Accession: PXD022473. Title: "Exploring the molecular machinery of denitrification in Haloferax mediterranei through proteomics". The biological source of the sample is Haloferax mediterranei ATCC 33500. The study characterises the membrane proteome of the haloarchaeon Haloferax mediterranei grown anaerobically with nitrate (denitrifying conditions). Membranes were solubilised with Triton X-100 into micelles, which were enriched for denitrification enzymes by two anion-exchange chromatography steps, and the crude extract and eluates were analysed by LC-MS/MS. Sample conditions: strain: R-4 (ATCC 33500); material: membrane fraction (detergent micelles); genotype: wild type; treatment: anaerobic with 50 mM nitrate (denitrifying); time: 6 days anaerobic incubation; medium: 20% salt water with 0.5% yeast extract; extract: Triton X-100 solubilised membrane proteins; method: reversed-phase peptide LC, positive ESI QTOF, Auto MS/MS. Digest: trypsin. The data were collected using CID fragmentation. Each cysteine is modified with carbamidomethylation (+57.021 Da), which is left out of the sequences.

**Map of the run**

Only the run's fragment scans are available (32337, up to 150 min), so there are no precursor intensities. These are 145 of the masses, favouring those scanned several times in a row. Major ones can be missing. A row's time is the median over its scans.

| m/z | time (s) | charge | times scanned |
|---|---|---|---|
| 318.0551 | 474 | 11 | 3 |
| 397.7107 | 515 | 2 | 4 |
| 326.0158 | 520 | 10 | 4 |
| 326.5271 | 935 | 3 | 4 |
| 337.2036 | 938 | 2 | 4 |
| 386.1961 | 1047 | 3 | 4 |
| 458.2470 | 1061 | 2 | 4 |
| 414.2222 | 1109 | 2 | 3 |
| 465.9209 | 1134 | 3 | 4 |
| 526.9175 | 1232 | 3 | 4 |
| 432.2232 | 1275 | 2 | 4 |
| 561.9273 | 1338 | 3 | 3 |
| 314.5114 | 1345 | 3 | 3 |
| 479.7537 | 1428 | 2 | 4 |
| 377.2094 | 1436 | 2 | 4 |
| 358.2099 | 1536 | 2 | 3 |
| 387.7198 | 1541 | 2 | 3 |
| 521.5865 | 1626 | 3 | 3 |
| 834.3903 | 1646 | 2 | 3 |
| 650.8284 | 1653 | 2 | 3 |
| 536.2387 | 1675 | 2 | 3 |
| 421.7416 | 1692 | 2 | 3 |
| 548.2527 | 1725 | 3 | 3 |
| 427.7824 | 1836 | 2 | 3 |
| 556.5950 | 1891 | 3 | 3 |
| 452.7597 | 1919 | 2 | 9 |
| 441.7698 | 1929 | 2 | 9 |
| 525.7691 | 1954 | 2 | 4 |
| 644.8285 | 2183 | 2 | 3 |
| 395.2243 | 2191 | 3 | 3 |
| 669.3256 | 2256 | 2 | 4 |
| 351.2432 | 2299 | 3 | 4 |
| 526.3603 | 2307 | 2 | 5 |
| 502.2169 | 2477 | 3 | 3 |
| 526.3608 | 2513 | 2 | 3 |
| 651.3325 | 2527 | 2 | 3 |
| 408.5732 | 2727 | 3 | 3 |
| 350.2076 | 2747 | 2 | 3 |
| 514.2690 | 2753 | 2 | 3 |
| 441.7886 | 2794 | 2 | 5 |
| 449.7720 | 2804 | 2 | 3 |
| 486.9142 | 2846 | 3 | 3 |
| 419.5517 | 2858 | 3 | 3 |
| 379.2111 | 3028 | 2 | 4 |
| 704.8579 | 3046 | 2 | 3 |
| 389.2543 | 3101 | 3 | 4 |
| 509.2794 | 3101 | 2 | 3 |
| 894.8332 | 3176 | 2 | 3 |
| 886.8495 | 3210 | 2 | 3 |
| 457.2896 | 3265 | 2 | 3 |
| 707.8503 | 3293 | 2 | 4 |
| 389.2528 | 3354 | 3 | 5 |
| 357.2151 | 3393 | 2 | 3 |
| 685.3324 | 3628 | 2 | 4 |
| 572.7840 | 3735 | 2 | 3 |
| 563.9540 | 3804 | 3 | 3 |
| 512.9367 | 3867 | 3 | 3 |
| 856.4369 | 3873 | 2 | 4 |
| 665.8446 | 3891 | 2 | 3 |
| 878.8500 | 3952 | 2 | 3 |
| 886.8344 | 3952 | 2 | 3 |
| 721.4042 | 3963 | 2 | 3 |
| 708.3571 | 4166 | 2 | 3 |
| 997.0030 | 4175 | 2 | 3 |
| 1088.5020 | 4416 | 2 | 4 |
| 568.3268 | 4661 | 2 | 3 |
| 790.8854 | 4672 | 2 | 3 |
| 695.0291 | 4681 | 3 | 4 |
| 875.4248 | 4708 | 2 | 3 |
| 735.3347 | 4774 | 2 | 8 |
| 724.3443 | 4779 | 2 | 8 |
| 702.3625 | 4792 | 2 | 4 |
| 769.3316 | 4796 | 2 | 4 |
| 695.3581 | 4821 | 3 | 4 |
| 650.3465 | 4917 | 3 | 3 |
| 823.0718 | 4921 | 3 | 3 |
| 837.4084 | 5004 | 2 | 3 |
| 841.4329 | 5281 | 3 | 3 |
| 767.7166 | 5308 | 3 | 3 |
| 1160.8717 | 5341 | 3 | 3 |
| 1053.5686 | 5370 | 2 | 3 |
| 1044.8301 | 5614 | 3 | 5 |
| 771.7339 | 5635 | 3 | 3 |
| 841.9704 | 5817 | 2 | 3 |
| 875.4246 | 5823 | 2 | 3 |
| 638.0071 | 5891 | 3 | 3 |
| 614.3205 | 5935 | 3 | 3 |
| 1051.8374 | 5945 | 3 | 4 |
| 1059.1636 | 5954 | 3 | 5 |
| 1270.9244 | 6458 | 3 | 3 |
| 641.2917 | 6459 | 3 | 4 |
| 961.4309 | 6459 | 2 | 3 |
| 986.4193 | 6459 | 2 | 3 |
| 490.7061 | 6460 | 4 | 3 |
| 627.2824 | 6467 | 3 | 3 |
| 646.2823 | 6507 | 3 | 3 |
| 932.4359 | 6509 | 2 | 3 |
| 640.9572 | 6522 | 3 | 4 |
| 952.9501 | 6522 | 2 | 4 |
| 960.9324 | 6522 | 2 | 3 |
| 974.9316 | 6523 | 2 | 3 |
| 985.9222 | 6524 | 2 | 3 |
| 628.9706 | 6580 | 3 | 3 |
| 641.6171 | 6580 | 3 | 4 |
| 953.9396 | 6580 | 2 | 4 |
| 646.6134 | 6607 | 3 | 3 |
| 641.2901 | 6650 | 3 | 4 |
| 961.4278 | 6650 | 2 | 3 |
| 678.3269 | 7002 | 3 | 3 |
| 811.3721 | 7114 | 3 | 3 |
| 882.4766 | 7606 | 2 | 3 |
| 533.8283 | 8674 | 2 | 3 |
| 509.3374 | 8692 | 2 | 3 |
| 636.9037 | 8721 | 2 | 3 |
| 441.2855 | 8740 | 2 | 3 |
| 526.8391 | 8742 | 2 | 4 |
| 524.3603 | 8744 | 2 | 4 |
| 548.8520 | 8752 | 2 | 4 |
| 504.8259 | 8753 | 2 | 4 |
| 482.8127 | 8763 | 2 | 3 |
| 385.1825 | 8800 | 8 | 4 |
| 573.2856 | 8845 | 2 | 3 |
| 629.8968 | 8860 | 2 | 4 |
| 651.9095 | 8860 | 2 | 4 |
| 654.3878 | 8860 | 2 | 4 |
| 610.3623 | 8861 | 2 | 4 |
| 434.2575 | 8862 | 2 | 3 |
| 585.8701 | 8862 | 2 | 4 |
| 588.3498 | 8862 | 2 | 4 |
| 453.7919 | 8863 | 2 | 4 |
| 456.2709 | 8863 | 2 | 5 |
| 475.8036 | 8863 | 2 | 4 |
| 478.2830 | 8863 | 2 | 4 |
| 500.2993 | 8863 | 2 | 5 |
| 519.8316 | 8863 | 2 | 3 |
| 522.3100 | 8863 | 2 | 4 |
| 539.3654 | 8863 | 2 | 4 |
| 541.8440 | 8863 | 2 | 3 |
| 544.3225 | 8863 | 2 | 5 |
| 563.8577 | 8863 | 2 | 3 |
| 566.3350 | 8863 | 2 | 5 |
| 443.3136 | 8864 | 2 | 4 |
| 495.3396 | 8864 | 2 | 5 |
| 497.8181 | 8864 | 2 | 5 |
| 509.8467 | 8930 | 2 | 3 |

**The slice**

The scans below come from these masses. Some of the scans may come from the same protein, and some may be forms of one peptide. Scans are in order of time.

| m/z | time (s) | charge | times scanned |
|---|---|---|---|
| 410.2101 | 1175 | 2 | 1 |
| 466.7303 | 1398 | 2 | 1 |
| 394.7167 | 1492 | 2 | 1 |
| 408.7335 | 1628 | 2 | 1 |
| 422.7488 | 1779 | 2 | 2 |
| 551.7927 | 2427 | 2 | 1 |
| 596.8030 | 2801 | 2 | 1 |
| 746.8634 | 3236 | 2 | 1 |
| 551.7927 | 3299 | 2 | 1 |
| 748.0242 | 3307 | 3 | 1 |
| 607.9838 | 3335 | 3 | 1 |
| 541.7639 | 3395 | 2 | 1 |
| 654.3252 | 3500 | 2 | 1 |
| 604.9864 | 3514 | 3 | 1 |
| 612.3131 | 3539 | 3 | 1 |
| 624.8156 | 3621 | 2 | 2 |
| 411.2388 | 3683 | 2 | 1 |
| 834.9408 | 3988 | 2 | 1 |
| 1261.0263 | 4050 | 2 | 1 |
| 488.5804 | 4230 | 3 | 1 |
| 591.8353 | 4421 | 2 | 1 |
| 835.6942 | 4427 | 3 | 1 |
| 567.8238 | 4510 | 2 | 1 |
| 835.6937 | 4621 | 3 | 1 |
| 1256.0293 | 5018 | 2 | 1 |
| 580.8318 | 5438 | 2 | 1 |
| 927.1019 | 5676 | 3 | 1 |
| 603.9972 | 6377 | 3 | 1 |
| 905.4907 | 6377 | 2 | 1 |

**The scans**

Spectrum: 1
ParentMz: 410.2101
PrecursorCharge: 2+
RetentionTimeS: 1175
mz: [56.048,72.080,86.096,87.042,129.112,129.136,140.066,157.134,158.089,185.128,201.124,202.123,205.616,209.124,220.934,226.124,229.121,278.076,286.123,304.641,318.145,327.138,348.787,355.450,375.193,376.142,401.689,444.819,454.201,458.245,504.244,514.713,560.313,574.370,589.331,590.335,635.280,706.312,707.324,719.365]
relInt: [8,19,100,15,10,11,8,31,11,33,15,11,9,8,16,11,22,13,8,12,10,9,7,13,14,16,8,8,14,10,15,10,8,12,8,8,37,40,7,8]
Best hit: IAMEEAR (45%) or anything else (55%)
Peak annotations:
ion	m/z
Imm-L/I	86.096
Imm-R	129.112
a2	157.134
y1-NH3	158.089
b2	185.128
y5²⁺	318.145
y3	375.193
prec-NH3²⁺	401.689
y4	504.244
y5	635.280
y6	706.312

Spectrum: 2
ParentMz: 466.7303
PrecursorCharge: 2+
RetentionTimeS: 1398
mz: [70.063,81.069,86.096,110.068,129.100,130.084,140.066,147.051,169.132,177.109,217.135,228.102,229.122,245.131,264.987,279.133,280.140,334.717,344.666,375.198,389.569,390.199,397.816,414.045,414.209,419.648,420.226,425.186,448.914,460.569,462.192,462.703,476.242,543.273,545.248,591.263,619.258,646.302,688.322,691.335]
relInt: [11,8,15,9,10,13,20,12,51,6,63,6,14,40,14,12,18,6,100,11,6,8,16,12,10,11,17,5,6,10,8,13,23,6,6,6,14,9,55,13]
Best hit: LMPDTAER (98%)
Peak annotations:
ion	m/z
Imm-P	70.063
Imm-L/I	86.096
a2	217.135
b2	245.131
y6²⁺	344.666
y3	375.198
y4	476.242
y5	591.263
y6	688.322

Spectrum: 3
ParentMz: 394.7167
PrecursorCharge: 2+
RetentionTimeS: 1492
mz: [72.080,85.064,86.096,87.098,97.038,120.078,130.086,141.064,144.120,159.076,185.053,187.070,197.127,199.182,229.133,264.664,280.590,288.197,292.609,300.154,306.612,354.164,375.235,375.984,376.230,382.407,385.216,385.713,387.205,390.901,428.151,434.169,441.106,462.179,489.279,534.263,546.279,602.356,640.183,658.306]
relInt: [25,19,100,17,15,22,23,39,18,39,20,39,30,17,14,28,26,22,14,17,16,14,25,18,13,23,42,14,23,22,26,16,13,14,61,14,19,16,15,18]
Best hit: ADINSLR (70%) or anything else (30%)
Peak annotations:
ion	m/z
Imm-L/I	86.096
a2	159.076
b2	187.070
y2	288.197
b3	300.154
y3	375.235
prec-H2O²⁺	385.713
y4	489.279
y5	602.356

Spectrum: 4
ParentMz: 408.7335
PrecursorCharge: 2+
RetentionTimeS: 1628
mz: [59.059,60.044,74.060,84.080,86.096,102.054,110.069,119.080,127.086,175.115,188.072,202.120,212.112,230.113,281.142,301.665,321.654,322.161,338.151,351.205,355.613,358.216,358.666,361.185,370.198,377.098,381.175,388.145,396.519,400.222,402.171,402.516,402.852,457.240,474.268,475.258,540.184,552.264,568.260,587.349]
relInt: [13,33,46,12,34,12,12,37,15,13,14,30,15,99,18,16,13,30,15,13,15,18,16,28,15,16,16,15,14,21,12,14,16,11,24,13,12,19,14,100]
Best hit: TQLLADR (95%)
Peak annotations:
ion	m/z
a1	74.060
Imm-L/I	86.096
a2	202.120
b2	230.113
y3	361.185
prec-NH3²⁺	400.222
y4-NH3	457.240
y4	474.268
y5	587.349

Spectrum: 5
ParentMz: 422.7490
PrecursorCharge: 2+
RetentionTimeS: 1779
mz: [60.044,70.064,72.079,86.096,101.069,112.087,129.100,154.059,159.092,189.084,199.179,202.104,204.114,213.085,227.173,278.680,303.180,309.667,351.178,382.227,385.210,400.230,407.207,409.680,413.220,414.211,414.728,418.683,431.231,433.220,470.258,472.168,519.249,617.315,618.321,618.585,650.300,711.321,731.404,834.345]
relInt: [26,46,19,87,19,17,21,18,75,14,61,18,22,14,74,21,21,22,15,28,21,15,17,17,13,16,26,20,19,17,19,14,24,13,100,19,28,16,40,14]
Best hit: LLVNTER (85%) or anything else (15%)
Peak annotations:
ion	m/z
Imm-V	72.079
Imm-L/I	86.096
Imm-R-NH3	112.087
a2	199.179
b2	227.173
y5²⁺	309.667
y4	519.249
y5	618.321
y6	731.404

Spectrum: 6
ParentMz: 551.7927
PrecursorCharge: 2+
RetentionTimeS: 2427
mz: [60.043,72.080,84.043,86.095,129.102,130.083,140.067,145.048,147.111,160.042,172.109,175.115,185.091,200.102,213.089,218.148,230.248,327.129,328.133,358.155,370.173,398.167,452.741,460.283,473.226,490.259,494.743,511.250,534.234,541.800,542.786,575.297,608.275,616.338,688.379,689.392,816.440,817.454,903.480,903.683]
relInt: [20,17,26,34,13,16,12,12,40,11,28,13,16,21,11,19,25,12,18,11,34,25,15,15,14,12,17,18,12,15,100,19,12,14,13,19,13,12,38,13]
Best hit: QASGALDELAK (99%)
Peak annotations:
ion	m/z
Imm-S	60.043
Imm-E-H2O	84.043
Imm-L/I	86.095
y1-H2O	129.102
y1-NH3	130.083
y1	147.111
a2	172.109
b2	200.102
y2	218.148
b4-NH3	327.129
internal LDE	358.155
b5-NH3	398.167
b6-NH3	511.250
prec-H2O²⁺	542.786
y5	575.297
y6	688.379
y8	816.440
y9	903.480

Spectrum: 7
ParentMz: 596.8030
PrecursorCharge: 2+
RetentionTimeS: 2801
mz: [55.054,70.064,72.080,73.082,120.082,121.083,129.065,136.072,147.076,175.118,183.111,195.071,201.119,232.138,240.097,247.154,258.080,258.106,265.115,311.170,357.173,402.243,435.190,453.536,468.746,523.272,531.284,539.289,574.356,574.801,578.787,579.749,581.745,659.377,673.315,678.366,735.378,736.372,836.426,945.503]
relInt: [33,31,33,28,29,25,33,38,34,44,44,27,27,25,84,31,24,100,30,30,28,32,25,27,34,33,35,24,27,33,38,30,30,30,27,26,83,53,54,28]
Best hit: EQVTGFENLR (99%)
Peak annotations:
ion	m/z
Imm-V	72.080
Imm-F	120.082
y1	175.118
b2-H2O	240.097
b2	258.106
b3	357.173
y3	402.243
y9-H2O²⁺	523.272
y4	531.284
y5	678.366
y6	735.378
y7	836.426

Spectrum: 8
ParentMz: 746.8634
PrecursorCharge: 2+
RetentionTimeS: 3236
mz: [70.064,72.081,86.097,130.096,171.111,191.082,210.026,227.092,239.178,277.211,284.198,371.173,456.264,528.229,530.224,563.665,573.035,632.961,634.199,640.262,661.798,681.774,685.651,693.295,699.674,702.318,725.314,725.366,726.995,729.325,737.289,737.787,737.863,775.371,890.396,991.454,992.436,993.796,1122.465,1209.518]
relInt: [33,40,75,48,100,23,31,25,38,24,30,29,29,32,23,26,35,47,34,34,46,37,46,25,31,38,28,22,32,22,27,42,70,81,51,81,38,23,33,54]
Best hit: VAISMTDPENPYR (90%)
Peak annotations:
ion	m/z
Imm-P	70.064
Imm-V	72.081
Imm-L/I	86.097
b2	171.111
b3	284.198
y11²⁺	661.798
prec-H2O²⁺	737.863
y6	775.371
y7	890.396
y8	991.454
y10	1209.518

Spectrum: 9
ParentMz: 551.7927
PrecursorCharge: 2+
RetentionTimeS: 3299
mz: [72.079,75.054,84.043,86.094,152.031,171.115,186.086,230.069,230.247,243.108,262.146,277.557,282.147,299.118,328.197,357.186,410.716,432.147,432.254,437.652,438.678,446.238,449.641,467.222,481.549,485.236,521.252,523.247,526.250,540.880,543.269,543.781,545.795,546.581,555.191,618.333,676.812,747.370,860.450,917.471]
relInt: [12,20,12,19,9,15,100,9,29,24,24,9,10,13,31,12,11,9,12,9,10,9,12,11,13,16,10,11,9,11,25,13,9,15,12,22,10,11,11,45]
Best hit: GQGIEWGLSR (90%)
Peak annotations:
ion	m/z
Imm-E-H2O	84.043
Imm-L/I	86.094
b2	186.086
b3	243.108
y2	262.146
internal WGL	357.186
y4	432.254
b5-H2O	467.222
b5	485.236
prec-NH3²⁺	543.269
y5	618.333
y6	747.370
y7	860.450
y8	917.471

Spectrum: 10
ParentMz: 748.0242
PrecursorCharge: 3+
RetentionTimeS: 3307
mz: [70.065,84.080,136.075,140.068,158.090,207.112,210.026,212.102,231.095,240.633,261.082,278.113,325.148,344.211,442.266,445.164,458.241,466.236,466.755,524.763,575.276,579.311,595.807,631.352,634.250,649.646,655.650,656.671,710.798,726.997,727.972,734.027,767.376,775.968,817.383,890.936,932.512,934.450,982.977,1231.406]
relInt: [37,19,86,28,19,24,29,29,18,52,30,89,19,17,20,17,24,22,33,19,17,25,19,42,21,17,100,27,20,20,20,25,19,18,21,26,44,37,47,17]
Best hit: YNPSFTEDVAADPNAAVHPAR (90%)
Peak annotations:
ion	m/z
Imm-P	70.065
Imm-Y	136.075
y1-NH3	158.090
internal NP	212.102
internal TE	231.095
y4²⁺	240.633
b2-NH3	261.082
b2	278.113
y9-NH3²⁺	458.241
y9²⁺	466.755
y19³⁺	655.650
y17²⁺	890.936
y9	932.512
y18²⁺	934.450
y19²⁺	982.977

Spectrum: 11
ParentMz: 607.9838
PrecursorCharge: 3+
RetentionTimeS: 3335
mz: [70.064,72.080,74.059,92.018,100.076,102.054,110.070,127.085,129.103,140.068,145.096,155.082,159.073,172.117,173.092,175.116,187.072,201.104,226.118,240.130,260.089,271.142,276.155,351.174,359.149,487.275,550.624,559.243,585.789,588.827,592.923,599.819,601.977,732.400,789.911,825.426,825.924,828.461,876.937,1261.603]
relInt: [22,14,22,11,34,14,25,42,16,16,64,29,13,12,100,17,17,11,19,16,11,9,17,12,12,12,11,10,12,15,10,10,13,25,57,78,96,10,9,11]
Best hit: ATADGETVHLGGPNLIEK (90%)
Peak annotations:
ion	m/z
Imm-P	70.064
Imm-V	72.080
y1²⁺	74.059
Imm-E	102.054
Imm-H	110.070
y1-H2O	129.103
a2	145.096
b2-H2O	155.082
b2	173.092
internal AD	187.072
b3-H2O	226.118
y2	276.155
y16³⁺	550.624
prec-H2O³⁺	601.977
y14²⁺	732.400
y15²⁺	789.911
y16²⁺	825.426
y16²⁺ iso1	825.924

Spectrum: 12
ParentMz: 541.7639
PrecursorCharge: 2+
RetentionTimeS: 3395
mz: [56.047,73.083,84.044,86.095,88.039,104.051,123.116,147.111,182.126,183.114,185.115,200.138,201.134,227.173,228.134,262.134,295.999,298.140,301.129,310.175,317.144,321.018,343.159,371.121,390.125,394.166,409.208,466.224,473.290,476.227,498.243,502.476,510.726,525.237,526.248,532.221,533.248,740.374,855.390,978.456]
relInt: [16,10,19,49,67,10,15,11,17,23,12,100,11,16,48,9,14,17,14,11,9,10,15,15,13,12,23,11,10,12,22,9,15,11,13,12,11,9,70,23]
Best hit: NLDTVMFDK (98%)
Peak annotations:
ion	m/z
Imm-L/I	86.095
Imm-D	88.039
Imm-M	104.051
y1	147.111
a2	200.138
b2	228.134
b3	343.159
y3	409.208
y8-NH3²⁺	476.227
b5-NH3	526.248
prec-NH3²⁺	533.248
y6	740.374
y7	855.390

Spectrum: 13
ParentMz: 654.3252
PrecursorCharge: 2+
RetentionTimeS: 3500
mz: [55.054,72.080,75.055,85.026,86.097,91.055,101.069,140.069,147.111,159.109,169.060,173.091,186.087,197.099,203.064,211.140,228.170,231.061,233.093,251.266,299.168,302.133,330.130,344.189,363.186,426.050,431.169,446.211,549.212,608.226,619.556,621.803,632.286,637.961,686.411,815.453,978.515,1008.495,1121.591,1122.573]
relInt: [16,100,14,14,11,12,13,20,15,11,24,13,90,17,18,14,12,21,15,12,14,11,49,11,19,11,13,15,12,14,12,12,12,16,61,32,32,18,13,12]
Best hit: DDVYEPLLSEK (99%)
Peak annotations:
ion	m/z
Imm-V	72.080
Imm-L/I	86.097
y1	147.111
a2	203.064
b2	231.061
a3	302.133
b3	330.130
y3	363.186
y6	686.411
y7	815.453
y8	978.515

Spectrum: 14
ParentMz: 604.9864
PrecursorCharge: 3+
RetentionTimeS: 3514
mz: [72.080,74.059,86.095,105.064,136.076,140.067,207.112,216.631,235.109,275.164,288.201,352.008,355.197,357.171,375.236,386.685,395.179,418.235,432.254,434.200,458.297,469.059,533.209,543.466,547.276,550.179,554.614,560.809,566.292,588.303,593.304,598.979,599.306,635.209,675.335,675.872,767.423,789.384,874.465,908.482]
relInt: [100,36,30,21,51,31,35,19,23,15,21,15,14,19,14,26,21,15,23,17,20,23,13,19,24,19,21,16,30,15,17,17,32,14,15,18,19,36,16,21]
Best hit: VPGTEVIAGTVNQDGSLR (90%)
Peak annotations:
ion	m/z
Imm-V	72.080
Imm-T	74.059
Imm-L/I	86.095
y4²⁺	216.631
y2	288.201
b4	355.197
y3	375.236
y7-NH3²⁺	386.685
y4	432.254
y5	547.276
prec-H2O³⁺	598.979
prec-NH3³⁺	599.306
y6	675.335
b8	767.423
y7	789.384

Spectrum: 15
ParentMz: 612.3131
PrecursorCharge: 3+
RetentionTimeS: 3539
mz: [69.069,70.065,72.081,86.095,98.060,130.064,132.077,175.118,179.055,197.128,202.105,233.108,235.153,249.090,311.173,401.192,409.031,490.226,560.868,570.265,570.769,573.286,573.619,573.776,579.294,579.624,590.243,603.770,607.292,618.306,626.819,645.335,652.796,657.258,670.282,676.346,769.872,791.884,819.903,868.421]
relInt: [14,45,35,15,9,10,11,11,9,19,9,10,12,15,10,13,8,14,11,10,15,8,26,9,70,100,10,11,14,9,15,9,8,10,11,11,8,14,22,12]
Best hit: VPGTEVIAGTVNQDGSLR and a sodium ion in place of a proton (+21.982 Da), position not fixed by the fragments (30%) or anything else (70%)
Peak annotations:
ion	m/z
Imm-P	70.065
Imm-V	72.081
Imm-L/I	86.095
y1	175.118
b2	197.128
y11²⁺	570.265
y12-NH3²⁺	618.306
y12²⁺	626.819
y13²⁺	676.346
y16²⁺	819.903
y17²⁺	868.421

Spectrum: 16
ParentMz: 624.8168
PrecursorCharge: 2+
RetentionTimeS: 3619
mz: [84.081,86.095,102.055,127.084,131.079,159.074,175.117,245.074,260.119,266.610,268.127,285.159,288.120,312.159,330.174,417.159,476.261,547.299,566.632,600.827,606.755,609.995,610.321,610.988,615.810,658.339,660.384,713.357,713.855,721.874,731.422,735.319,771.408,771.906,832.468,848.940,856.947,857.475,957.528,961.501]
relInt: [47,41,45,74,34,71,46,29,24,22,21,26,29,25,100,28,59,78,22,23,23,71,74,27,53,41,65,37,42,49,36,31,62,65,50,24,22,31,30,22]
Best hit: TGEETALAGIMR (99%)
Peak annotations:
ion	m/z
Imm-L/I	86.095
Imm-E	102.055
a2	131.079
b2	159.074
y1	175.117
a3	260.119
b3	288.120
b4	417.159
y4	476.261
y5	547.299
prec-H2O²⁺	615.810
y6	660.384
y7	731.422
y8	832.468
y9	961.501

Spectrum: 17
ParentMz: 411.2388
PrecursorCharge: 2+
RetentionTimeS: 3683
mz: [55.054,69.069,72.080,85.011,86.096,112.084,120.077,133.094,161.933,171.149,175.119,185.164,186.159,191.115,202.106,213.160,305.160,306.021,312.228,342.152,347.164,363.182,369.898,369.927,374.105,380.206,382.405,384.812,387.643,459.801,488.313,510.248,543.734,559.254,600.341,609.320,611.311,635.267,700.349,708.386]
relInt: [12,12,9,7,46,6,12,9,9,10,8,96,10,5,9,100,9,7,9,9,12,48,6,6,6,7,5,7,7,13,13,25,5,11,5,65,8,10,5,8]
Best hit: LVVFGMR (99%)
Peak annotations:
ion	m/z
Imm-V	72.080
Imm-L/I	86.096
y1	175.119
a2	185.164
b2	213.160
y5²⁺	305.160
b3	312.228
y3	363.182
y4	510.248
y5	609.320
y6	708.386

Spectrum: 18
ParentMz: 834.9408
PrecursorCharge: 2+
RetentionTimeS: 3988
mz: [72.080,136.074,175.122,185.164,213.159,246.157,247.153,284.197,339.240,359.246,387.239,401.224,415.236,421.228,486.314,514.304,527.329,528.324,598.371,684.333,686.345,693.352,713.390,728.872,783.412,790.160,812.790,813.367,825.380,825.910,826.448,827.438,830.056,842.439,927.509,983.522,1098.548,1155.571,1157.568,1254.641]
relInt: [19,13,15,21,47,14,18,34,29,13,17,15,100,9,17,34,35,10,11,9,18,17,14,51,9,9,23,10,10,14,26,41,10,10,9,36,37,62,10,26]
Best hit: LVAMVGDGVNDAPALAR (99%)
Peak annotations:
ion	m/z
Imm-V	72.080
y1	175.122
a2	185.164
b2	213.159
y2	246.157
b3	284.197
y3	359.246
a4	387.239
b4	415.236
a5	486.314
b5	514.304
y5	527.329
y6	598.371
y14-H2O²⁺	684.333
b7	686.345
y14²⁺	693.352
y7	713.390
y15²⁺	728.872
y8	827.438
b9	842.439
y10	983.522
y11	1098.548
y12	1155.571
y13	1254.641

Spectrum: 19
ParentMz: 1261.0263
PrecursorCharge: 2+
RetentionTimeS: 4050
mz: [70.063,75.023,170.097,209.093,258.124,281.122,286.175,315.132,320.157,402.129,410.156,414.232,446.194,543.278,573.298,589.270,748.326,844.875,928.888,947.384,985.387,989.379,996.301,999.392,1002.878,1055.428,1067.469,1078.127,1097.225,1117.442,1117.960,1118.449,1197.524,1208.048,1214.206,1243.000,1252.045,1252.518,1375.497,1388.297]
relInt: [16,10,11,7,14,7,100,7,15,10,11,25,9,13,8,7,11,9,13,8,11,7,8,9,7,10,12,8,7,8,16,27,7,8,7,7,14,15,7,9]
Best hit: TWGDLHDIEM(ox)M(ox)DEGGTTGEQPAV (60%) or anything else (40%)
Peak annotations:
ion	m/z
Imm-P	70.063
y3	286.175
y4	414.232
y5	543.278
b9	1067.469
b20²⁺	1118.449
prec-H2O²⁺	1252.045
prec-NH3²⁺	1252.518

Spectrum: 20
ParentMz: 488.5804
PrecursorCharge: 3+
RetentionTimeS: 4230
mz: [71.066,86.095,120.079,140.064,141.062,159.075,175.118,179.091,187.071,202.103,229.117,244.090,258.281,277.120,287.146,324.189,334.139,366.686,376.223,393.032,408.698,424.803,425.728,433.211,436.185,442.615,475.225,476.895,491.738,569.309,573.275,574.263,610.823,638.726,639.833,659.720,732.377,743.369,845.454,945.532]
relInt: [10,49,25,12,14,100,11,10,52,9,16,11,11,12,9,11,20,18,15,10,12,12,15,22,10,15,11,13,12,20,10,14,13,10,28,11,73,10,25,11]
Best hit: DAGFEVIYSGLHR (99%)
Peak annotations:
ion	m/z
Imm-L/I	86.095
Imm-F	120.079
a2	159.075
y1	175.118
b2	187.071
internal EV	229.117
b3	244.090
internal GFE	334.139
y6²⁺	366.686
internal VIY	376.223
y5	569.309
y10²⁺	610.823
y6	732.377
y7	845.454

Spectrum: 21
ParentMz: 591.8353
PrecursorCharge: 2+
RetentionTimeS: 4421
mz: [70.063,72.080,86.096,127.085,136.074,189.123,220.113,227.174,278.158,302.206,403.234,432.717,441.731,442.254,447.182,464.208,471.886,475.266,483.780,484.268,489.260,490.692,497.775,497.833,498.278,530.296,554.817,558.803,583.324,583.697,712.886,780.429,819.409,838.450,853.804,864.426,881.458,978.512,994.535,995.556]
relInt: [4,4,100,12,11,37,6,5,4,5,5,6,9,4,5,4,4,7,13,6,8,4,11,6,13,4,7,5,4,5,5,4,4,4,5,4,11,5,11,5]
Best hit: no confident match

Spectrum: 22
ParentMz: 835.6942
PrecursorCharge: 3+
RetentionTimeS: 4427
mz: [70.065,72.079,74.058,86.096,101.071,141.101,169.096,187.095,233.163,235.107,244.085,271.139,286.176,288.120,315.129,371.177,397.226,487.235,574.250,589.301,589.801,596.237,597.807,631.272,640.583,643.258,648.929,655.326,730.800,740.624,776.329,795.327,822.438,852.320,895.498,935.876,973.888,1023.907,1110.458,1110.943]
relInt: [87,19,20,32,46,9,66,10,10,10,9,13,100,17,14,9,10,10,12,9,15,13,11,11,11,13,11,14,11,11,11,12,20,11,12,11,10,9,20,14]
Best hit: TWGDLHDIEM(ox)MDEGGTTGEQPAV (35%) or TWGDLHDIEMM(ox)DEGGTTGEQPAV (25%) or anything else (40%)
Peak annotations (best match):
ion	m/z
Imm-P	70.065
Imm-V	72.079
Imm-L/I	86.096
Imm-Q	101.071
y3	286.176
internal TGE	288.120
internal GEQ	315.129
b12²⁺	730.800
b13²⁺	795.327
b20²⁺	1110.458

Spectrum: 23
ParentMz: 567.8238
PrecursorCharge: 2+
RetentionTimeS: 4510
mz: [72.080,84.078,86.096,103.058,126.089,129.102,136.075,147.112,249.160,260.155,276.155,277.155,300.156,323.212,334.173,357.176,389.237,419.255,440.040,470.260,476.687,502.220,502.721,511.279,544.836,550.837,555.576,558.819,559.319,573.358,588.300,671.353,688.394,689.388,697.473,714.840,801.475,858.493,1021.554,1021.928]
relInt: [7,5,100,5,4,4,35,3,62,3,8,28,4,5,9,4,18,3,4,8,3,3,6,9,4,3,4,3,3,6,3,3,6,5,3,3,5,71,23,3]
Best hit: IYGLDAIIEK (99%)
Peak annotations:
ion	m/z
Imm-L/I	86.096
y1-H2O	129.102
Imm-Y	136.075
y1	147.112
a2	249.160
y2	276.155
b2	277.155
internal LDA	300.156
b3	334.173
internal GLDA	357.176
y3	389.237
y9²⁺	511.279
prec-H2O²⁺	558.819
prec-NH3²⁺	559.319
y5	573.358
y6-NH3	671.353
y6	688.394
y7	801.475
y8	858.493
y9	1021.554

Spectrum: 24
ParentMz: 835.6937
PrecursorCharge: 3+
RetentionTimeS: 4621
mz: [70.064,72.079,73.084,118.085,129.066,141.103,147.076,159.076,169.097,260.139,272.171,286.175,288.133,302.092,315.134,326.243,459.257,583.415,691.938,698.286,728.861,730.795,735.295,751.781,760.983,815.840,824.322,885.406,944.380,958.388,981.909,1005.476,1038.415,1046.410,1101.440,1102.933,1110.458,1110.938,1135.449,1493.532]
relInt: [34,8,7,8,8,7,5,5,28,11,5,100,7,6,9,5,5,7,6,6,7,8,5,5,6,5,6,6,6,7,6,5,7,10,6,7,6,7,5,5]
Best hit: TWGDLHDIEM(ox)MDEGGTTGEQPAV (50%) or TWGDLHDIEMM(ox)DEGGTTGEQPAV (35%)
Peak annotations (best match):
ion	m/z
Imm-P	70.064
Imm-V	72.079
y1	118.085
internal PA-CO	141.103
internal GT	159.076
internal PA	169.097
a2	260.139
y3	286.175
b2	288.133
b12²⁺	730.795
b17-H2O²⁺	944.380
y18-NH3²⁺	958.388
b18²⁺	981.909
b19²⁺	1046.410
b20-H2O²⁺	1101.440
b20²⁺	1110.458

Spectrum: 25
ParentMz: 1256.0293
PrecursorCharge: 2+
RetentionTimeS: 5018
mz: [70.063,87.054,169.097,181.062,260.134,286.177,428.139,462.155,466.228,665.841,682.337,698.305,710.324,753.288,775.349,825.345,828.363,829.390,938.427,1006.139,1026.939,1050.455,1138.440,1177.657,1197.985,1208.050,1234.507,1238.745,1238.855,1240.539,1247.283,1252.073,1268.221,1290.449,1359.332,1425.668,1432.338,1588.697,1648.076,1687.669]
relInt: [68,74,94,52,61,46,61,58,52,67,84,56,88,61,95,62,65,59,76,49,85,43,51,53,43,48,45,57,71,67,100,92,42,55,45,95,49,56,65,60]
Best hit: TWGDLHDIEMMDEGGTTGEQPAV, carrying a sodium ion in place of a proton (+21.982 Da) at an undetermined site (40%) or anything else (60%)
Peak annotations:
ion	m/z
Imm-P	70.063
y3	286.177
b6	710.324
b7	825.345
b8	938.427
y11-NH3	1050.455
b15	1687.669

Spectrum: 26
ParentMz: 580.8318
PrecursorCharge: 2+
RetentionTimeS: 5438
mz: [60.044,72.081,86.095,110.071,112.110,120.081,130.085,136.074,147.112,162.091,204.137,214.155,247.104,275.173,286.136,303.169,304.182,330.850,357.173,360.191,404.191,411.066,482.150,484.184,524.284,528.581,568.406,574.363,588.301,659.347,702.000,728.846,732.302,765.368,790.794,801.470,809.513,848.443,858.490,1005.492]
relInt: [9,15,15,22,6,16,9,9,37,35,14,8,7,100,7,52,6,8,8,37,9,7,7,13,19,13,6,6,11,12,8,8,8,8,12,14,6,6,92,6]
Compared with scan 23, this peptide measures about 26.02 Da heavier. Shared peaks include scan 23's y1, y7 and y8. Shifted by that mass: that scan's b2 to 303.169, b3 to 360.191.
Best hit: (+26)-IYGLDAIIEK (85%) or anything else (15%)
Peak annotations:
ion	m/z
Imm-L/I	86.095
a1	112.110
y1-NH3	130.085
Imm-Y	136.074
y1	147.112
a2	275.173
b2	303.169
internal GLDA	357.173
b3	360.191
b5	588.301
y7	801.470
y8	858.490

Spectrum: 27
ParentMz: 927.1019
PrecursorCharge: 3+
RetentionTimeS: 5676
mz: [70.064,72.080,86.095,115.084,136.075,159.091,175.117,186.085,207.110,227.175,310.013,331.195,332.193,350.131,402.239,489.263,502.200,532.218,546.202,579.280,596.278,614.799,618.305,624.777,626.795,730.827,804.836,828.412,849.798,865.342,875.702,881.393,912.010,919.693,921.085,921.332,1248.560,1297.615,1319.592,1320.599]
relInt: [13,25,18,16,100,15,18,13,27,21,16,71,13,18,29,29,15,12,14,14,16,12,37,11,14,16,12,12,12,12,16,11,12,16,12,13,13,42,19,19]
Best hit: ASLDDLAHAFNAAYADSDEALESAPSK (90%)
Peak annotations:
ion	m/z
Imm-P	70.064
Imm-L/I	86.095
Imm-Y	136.075
internal NA	186.085
y3	331.195
internal YAD	350.131
y4	402.239
y5	489.263
y6	618.305
y12²⁺	624.777
prec-H2O³⁺	921.085
y12	1248.560
b13	1297.615
y13	1319.592
y13 iso1	1320.599

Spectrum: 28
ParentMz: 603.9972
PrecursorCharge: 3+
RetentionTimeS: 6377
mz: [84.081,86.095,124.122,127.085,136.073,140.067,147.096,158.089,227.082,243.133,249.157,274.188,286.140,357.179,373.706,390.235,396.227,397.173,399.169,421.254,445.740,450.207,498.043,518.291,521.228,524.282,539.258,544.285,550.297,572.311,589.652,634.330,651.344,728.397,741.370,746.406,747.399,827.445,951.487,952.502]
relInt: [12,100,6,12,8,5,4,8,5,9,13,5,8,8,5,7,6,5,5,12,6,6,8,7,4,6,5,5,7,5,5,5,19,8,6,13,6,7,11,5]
Best hit: IYGLDAIIEK(carb)TEFVR (40%) or anything else (60%)
Peak annotations:
ion	m/z
Imm-L/I	86.095
Imm-Y	136.073
internal IE	243.133
a2	249.157
y2	274.188
internal GLD	286.140
y3	421.254
y4	550.297
y5	651.344
b7-H2O	728.397
b7	746.406
y7	951.487

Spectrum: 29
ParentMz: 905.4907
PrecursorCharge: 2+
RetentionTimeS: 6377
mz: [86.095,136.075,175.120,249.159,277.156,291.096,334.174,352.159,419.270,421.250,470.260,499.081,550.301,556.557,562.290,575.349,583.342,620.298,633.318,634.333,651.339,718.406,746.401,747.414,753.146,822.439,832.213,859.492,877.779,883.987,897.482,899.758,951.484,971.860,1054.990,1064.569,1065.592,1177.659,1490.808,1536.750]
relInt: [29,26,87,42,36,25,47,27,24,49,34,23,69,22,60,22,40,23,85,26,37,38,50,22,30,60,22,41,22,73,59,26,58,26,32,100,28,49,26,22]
Against scan 23, this peptide measures about 675.33 Da heavier. Shared peaks include scan 23's b2 and b3. Shifted by that mass: that scan's y1 to 822.439 (y6 here), y2 to 951.484 (y7 here), y3 to 1064.569 (y8 here).
Best hit: IYGLDAIIEK(carb)TEFVR (90%)
Peak annotations:
ion	m/z
Imm-L/I	86.095
Imm-Y	136.075
y1	175.120
a2	249.159
b2	277.156
b3	334.174
y3	421.250
y4	550.301
b5	562.290
b6	633.318
y5	651.339
a7	718.406
b7	746.401
y6	822.439
b8	859.492
y7	951.484
y8	1064.569
y9	1177.659

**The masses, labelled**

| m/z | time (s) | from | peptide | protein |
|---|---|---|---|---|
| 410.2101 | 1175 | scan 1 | IAMEEAR (only a guess) | zntA, if the peptide is right |
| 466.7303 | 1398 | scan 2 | LMPDTAER | zntA |
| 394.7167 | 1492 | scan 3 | ADINSLR (uncertain) | Uncharacterized protein (I3R5G0), if the peptide is right |
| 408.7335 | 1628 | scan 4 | TQLLADR | zntA |
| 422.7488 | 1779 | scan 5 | LLVNTER | PPOX class F420-dependent oxidoreductase (I3R3S6) |
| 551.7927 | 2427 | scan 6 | QASGALDELAK | zntA |
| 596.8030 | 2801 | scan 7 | EQVTGFENLR | zntA |
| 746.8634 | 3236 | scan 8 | VAISMTDPENPYR | PPOX class F420-dependent oxidoreductase (I3R3S6) |
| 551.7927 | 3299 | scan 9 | GQGIEWGLSR | Uncharacterized protein (I3R5G0) |
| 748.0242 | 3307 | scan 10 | YNPSFTEDVAADPNAAVHPAR | gcvP |
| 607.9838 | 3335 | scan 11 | ATADGETVHLGGPNLIEK | zntA |
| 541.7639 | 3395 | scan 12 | NLDTVMFDK | zntA |
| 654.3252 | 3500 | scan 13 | DDVYEPLLSEK | gcvP |
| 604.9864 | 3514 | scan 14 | VPGTEVIAGTVNQDGSLR | zntA |
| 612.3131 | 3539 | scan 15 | VPGTEVIAGTVNQDGSLR + a sodium ion in place of a proton (+21.982 Da) (site open) (only a guess) | zntA, if the peptide is right |
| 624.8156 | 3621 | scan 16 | TGEETALAGIMR | zntA |
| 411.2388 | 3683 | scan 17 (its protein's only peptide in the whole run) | LVVFGMR | dppC (rests on one peptide) |
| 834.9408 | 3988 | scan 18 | LVAMVGDGVNDAPALAR | zntA |
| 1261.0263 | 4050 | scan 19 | TWGDLHDIEM(ox)M(ox)DEGGTTGEQPAV (uncertain) | DUF4013 domain-containing protein (I3R8I6), if the peptide is right |
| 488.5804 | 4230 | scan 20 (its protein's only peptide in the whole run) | DAGFEVIYSGLHR | mcmB (rests on one peptide) |
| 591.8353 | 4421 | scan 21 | not assigned | - |
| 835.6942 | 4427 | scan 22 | TWGDLHDIEM(ox)MDEGGTTGEQPAV (only a guess) | DUF4013 domain-containing protein (I3R8I6), if the peptide is right |
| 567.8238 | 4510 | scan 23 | IYGLDAIIEK | DoxX family membrane protein (I3R2I4) |
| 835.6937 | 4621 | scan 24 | TWGDLHDIEM(ox)MDEGGTTGEQPAV (site uncertain) | DUF4013 domain-containing protein (I3R8I6) |
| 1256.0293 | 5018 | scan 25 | TWGDLHDIEMMDEGGTTGEQPAV with a sodium ion in place of a proton (+21.982 Da) (unlocalised) (only a guess) | DUF4013 domain-containing protein (I3R8I6), if the peptide is right |
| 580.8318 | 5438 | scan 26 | (+26)-IYGLDAIIEK | DoxX family membrane protein (I3R2I4) |
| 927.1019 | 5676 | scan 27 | ASLDDLAHAFNAAYADSDEALESAPSK | gcvP |
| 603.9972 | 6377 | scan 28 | IYGLDAIIEK(carb)TEFVR (only a guess) | DoxX family membrane protein (I3R2I4), if the peptide is right |
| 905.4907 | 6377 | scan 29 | IYGLDAIIEK(carb)TEFVR | DoxX family membrane protein (I3R2I4) |

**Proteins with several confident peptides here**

- Scans 2, 4, 6, 7, 11, 12, 14, 16 and 18: 9 peptides of ATPase P (zntA, I3RA04). These scans cover residues 251-269, 326-343, 349-360, 372-378, 457-465, 521-530, 536-553 and 659-675 of its 778 residues. Scans 1 and 15 may belong here too.
- Scans 5 and 8: 2 peptides of PPOX class F420-dependent oxidoreductase (HFX_1172, I3R3S6). These scans cover residues 45-51 and 65-77 of its 133 residues.
- Scans 10, 13 and 27: 3 peptides of glycine dehydrogenase (aminomethyl-transferring) (gcvP, I3R782). These scans cover residues 11-21, 81-101 and 421-447 of its 473 residues.
- Scans 23, 26 and 29: 2 peptides of DoxX family membrane protein (HFX_0721, I3R2I4). These scans cover residues 152-166 of its 176 residues. Scan 28 may belong here too.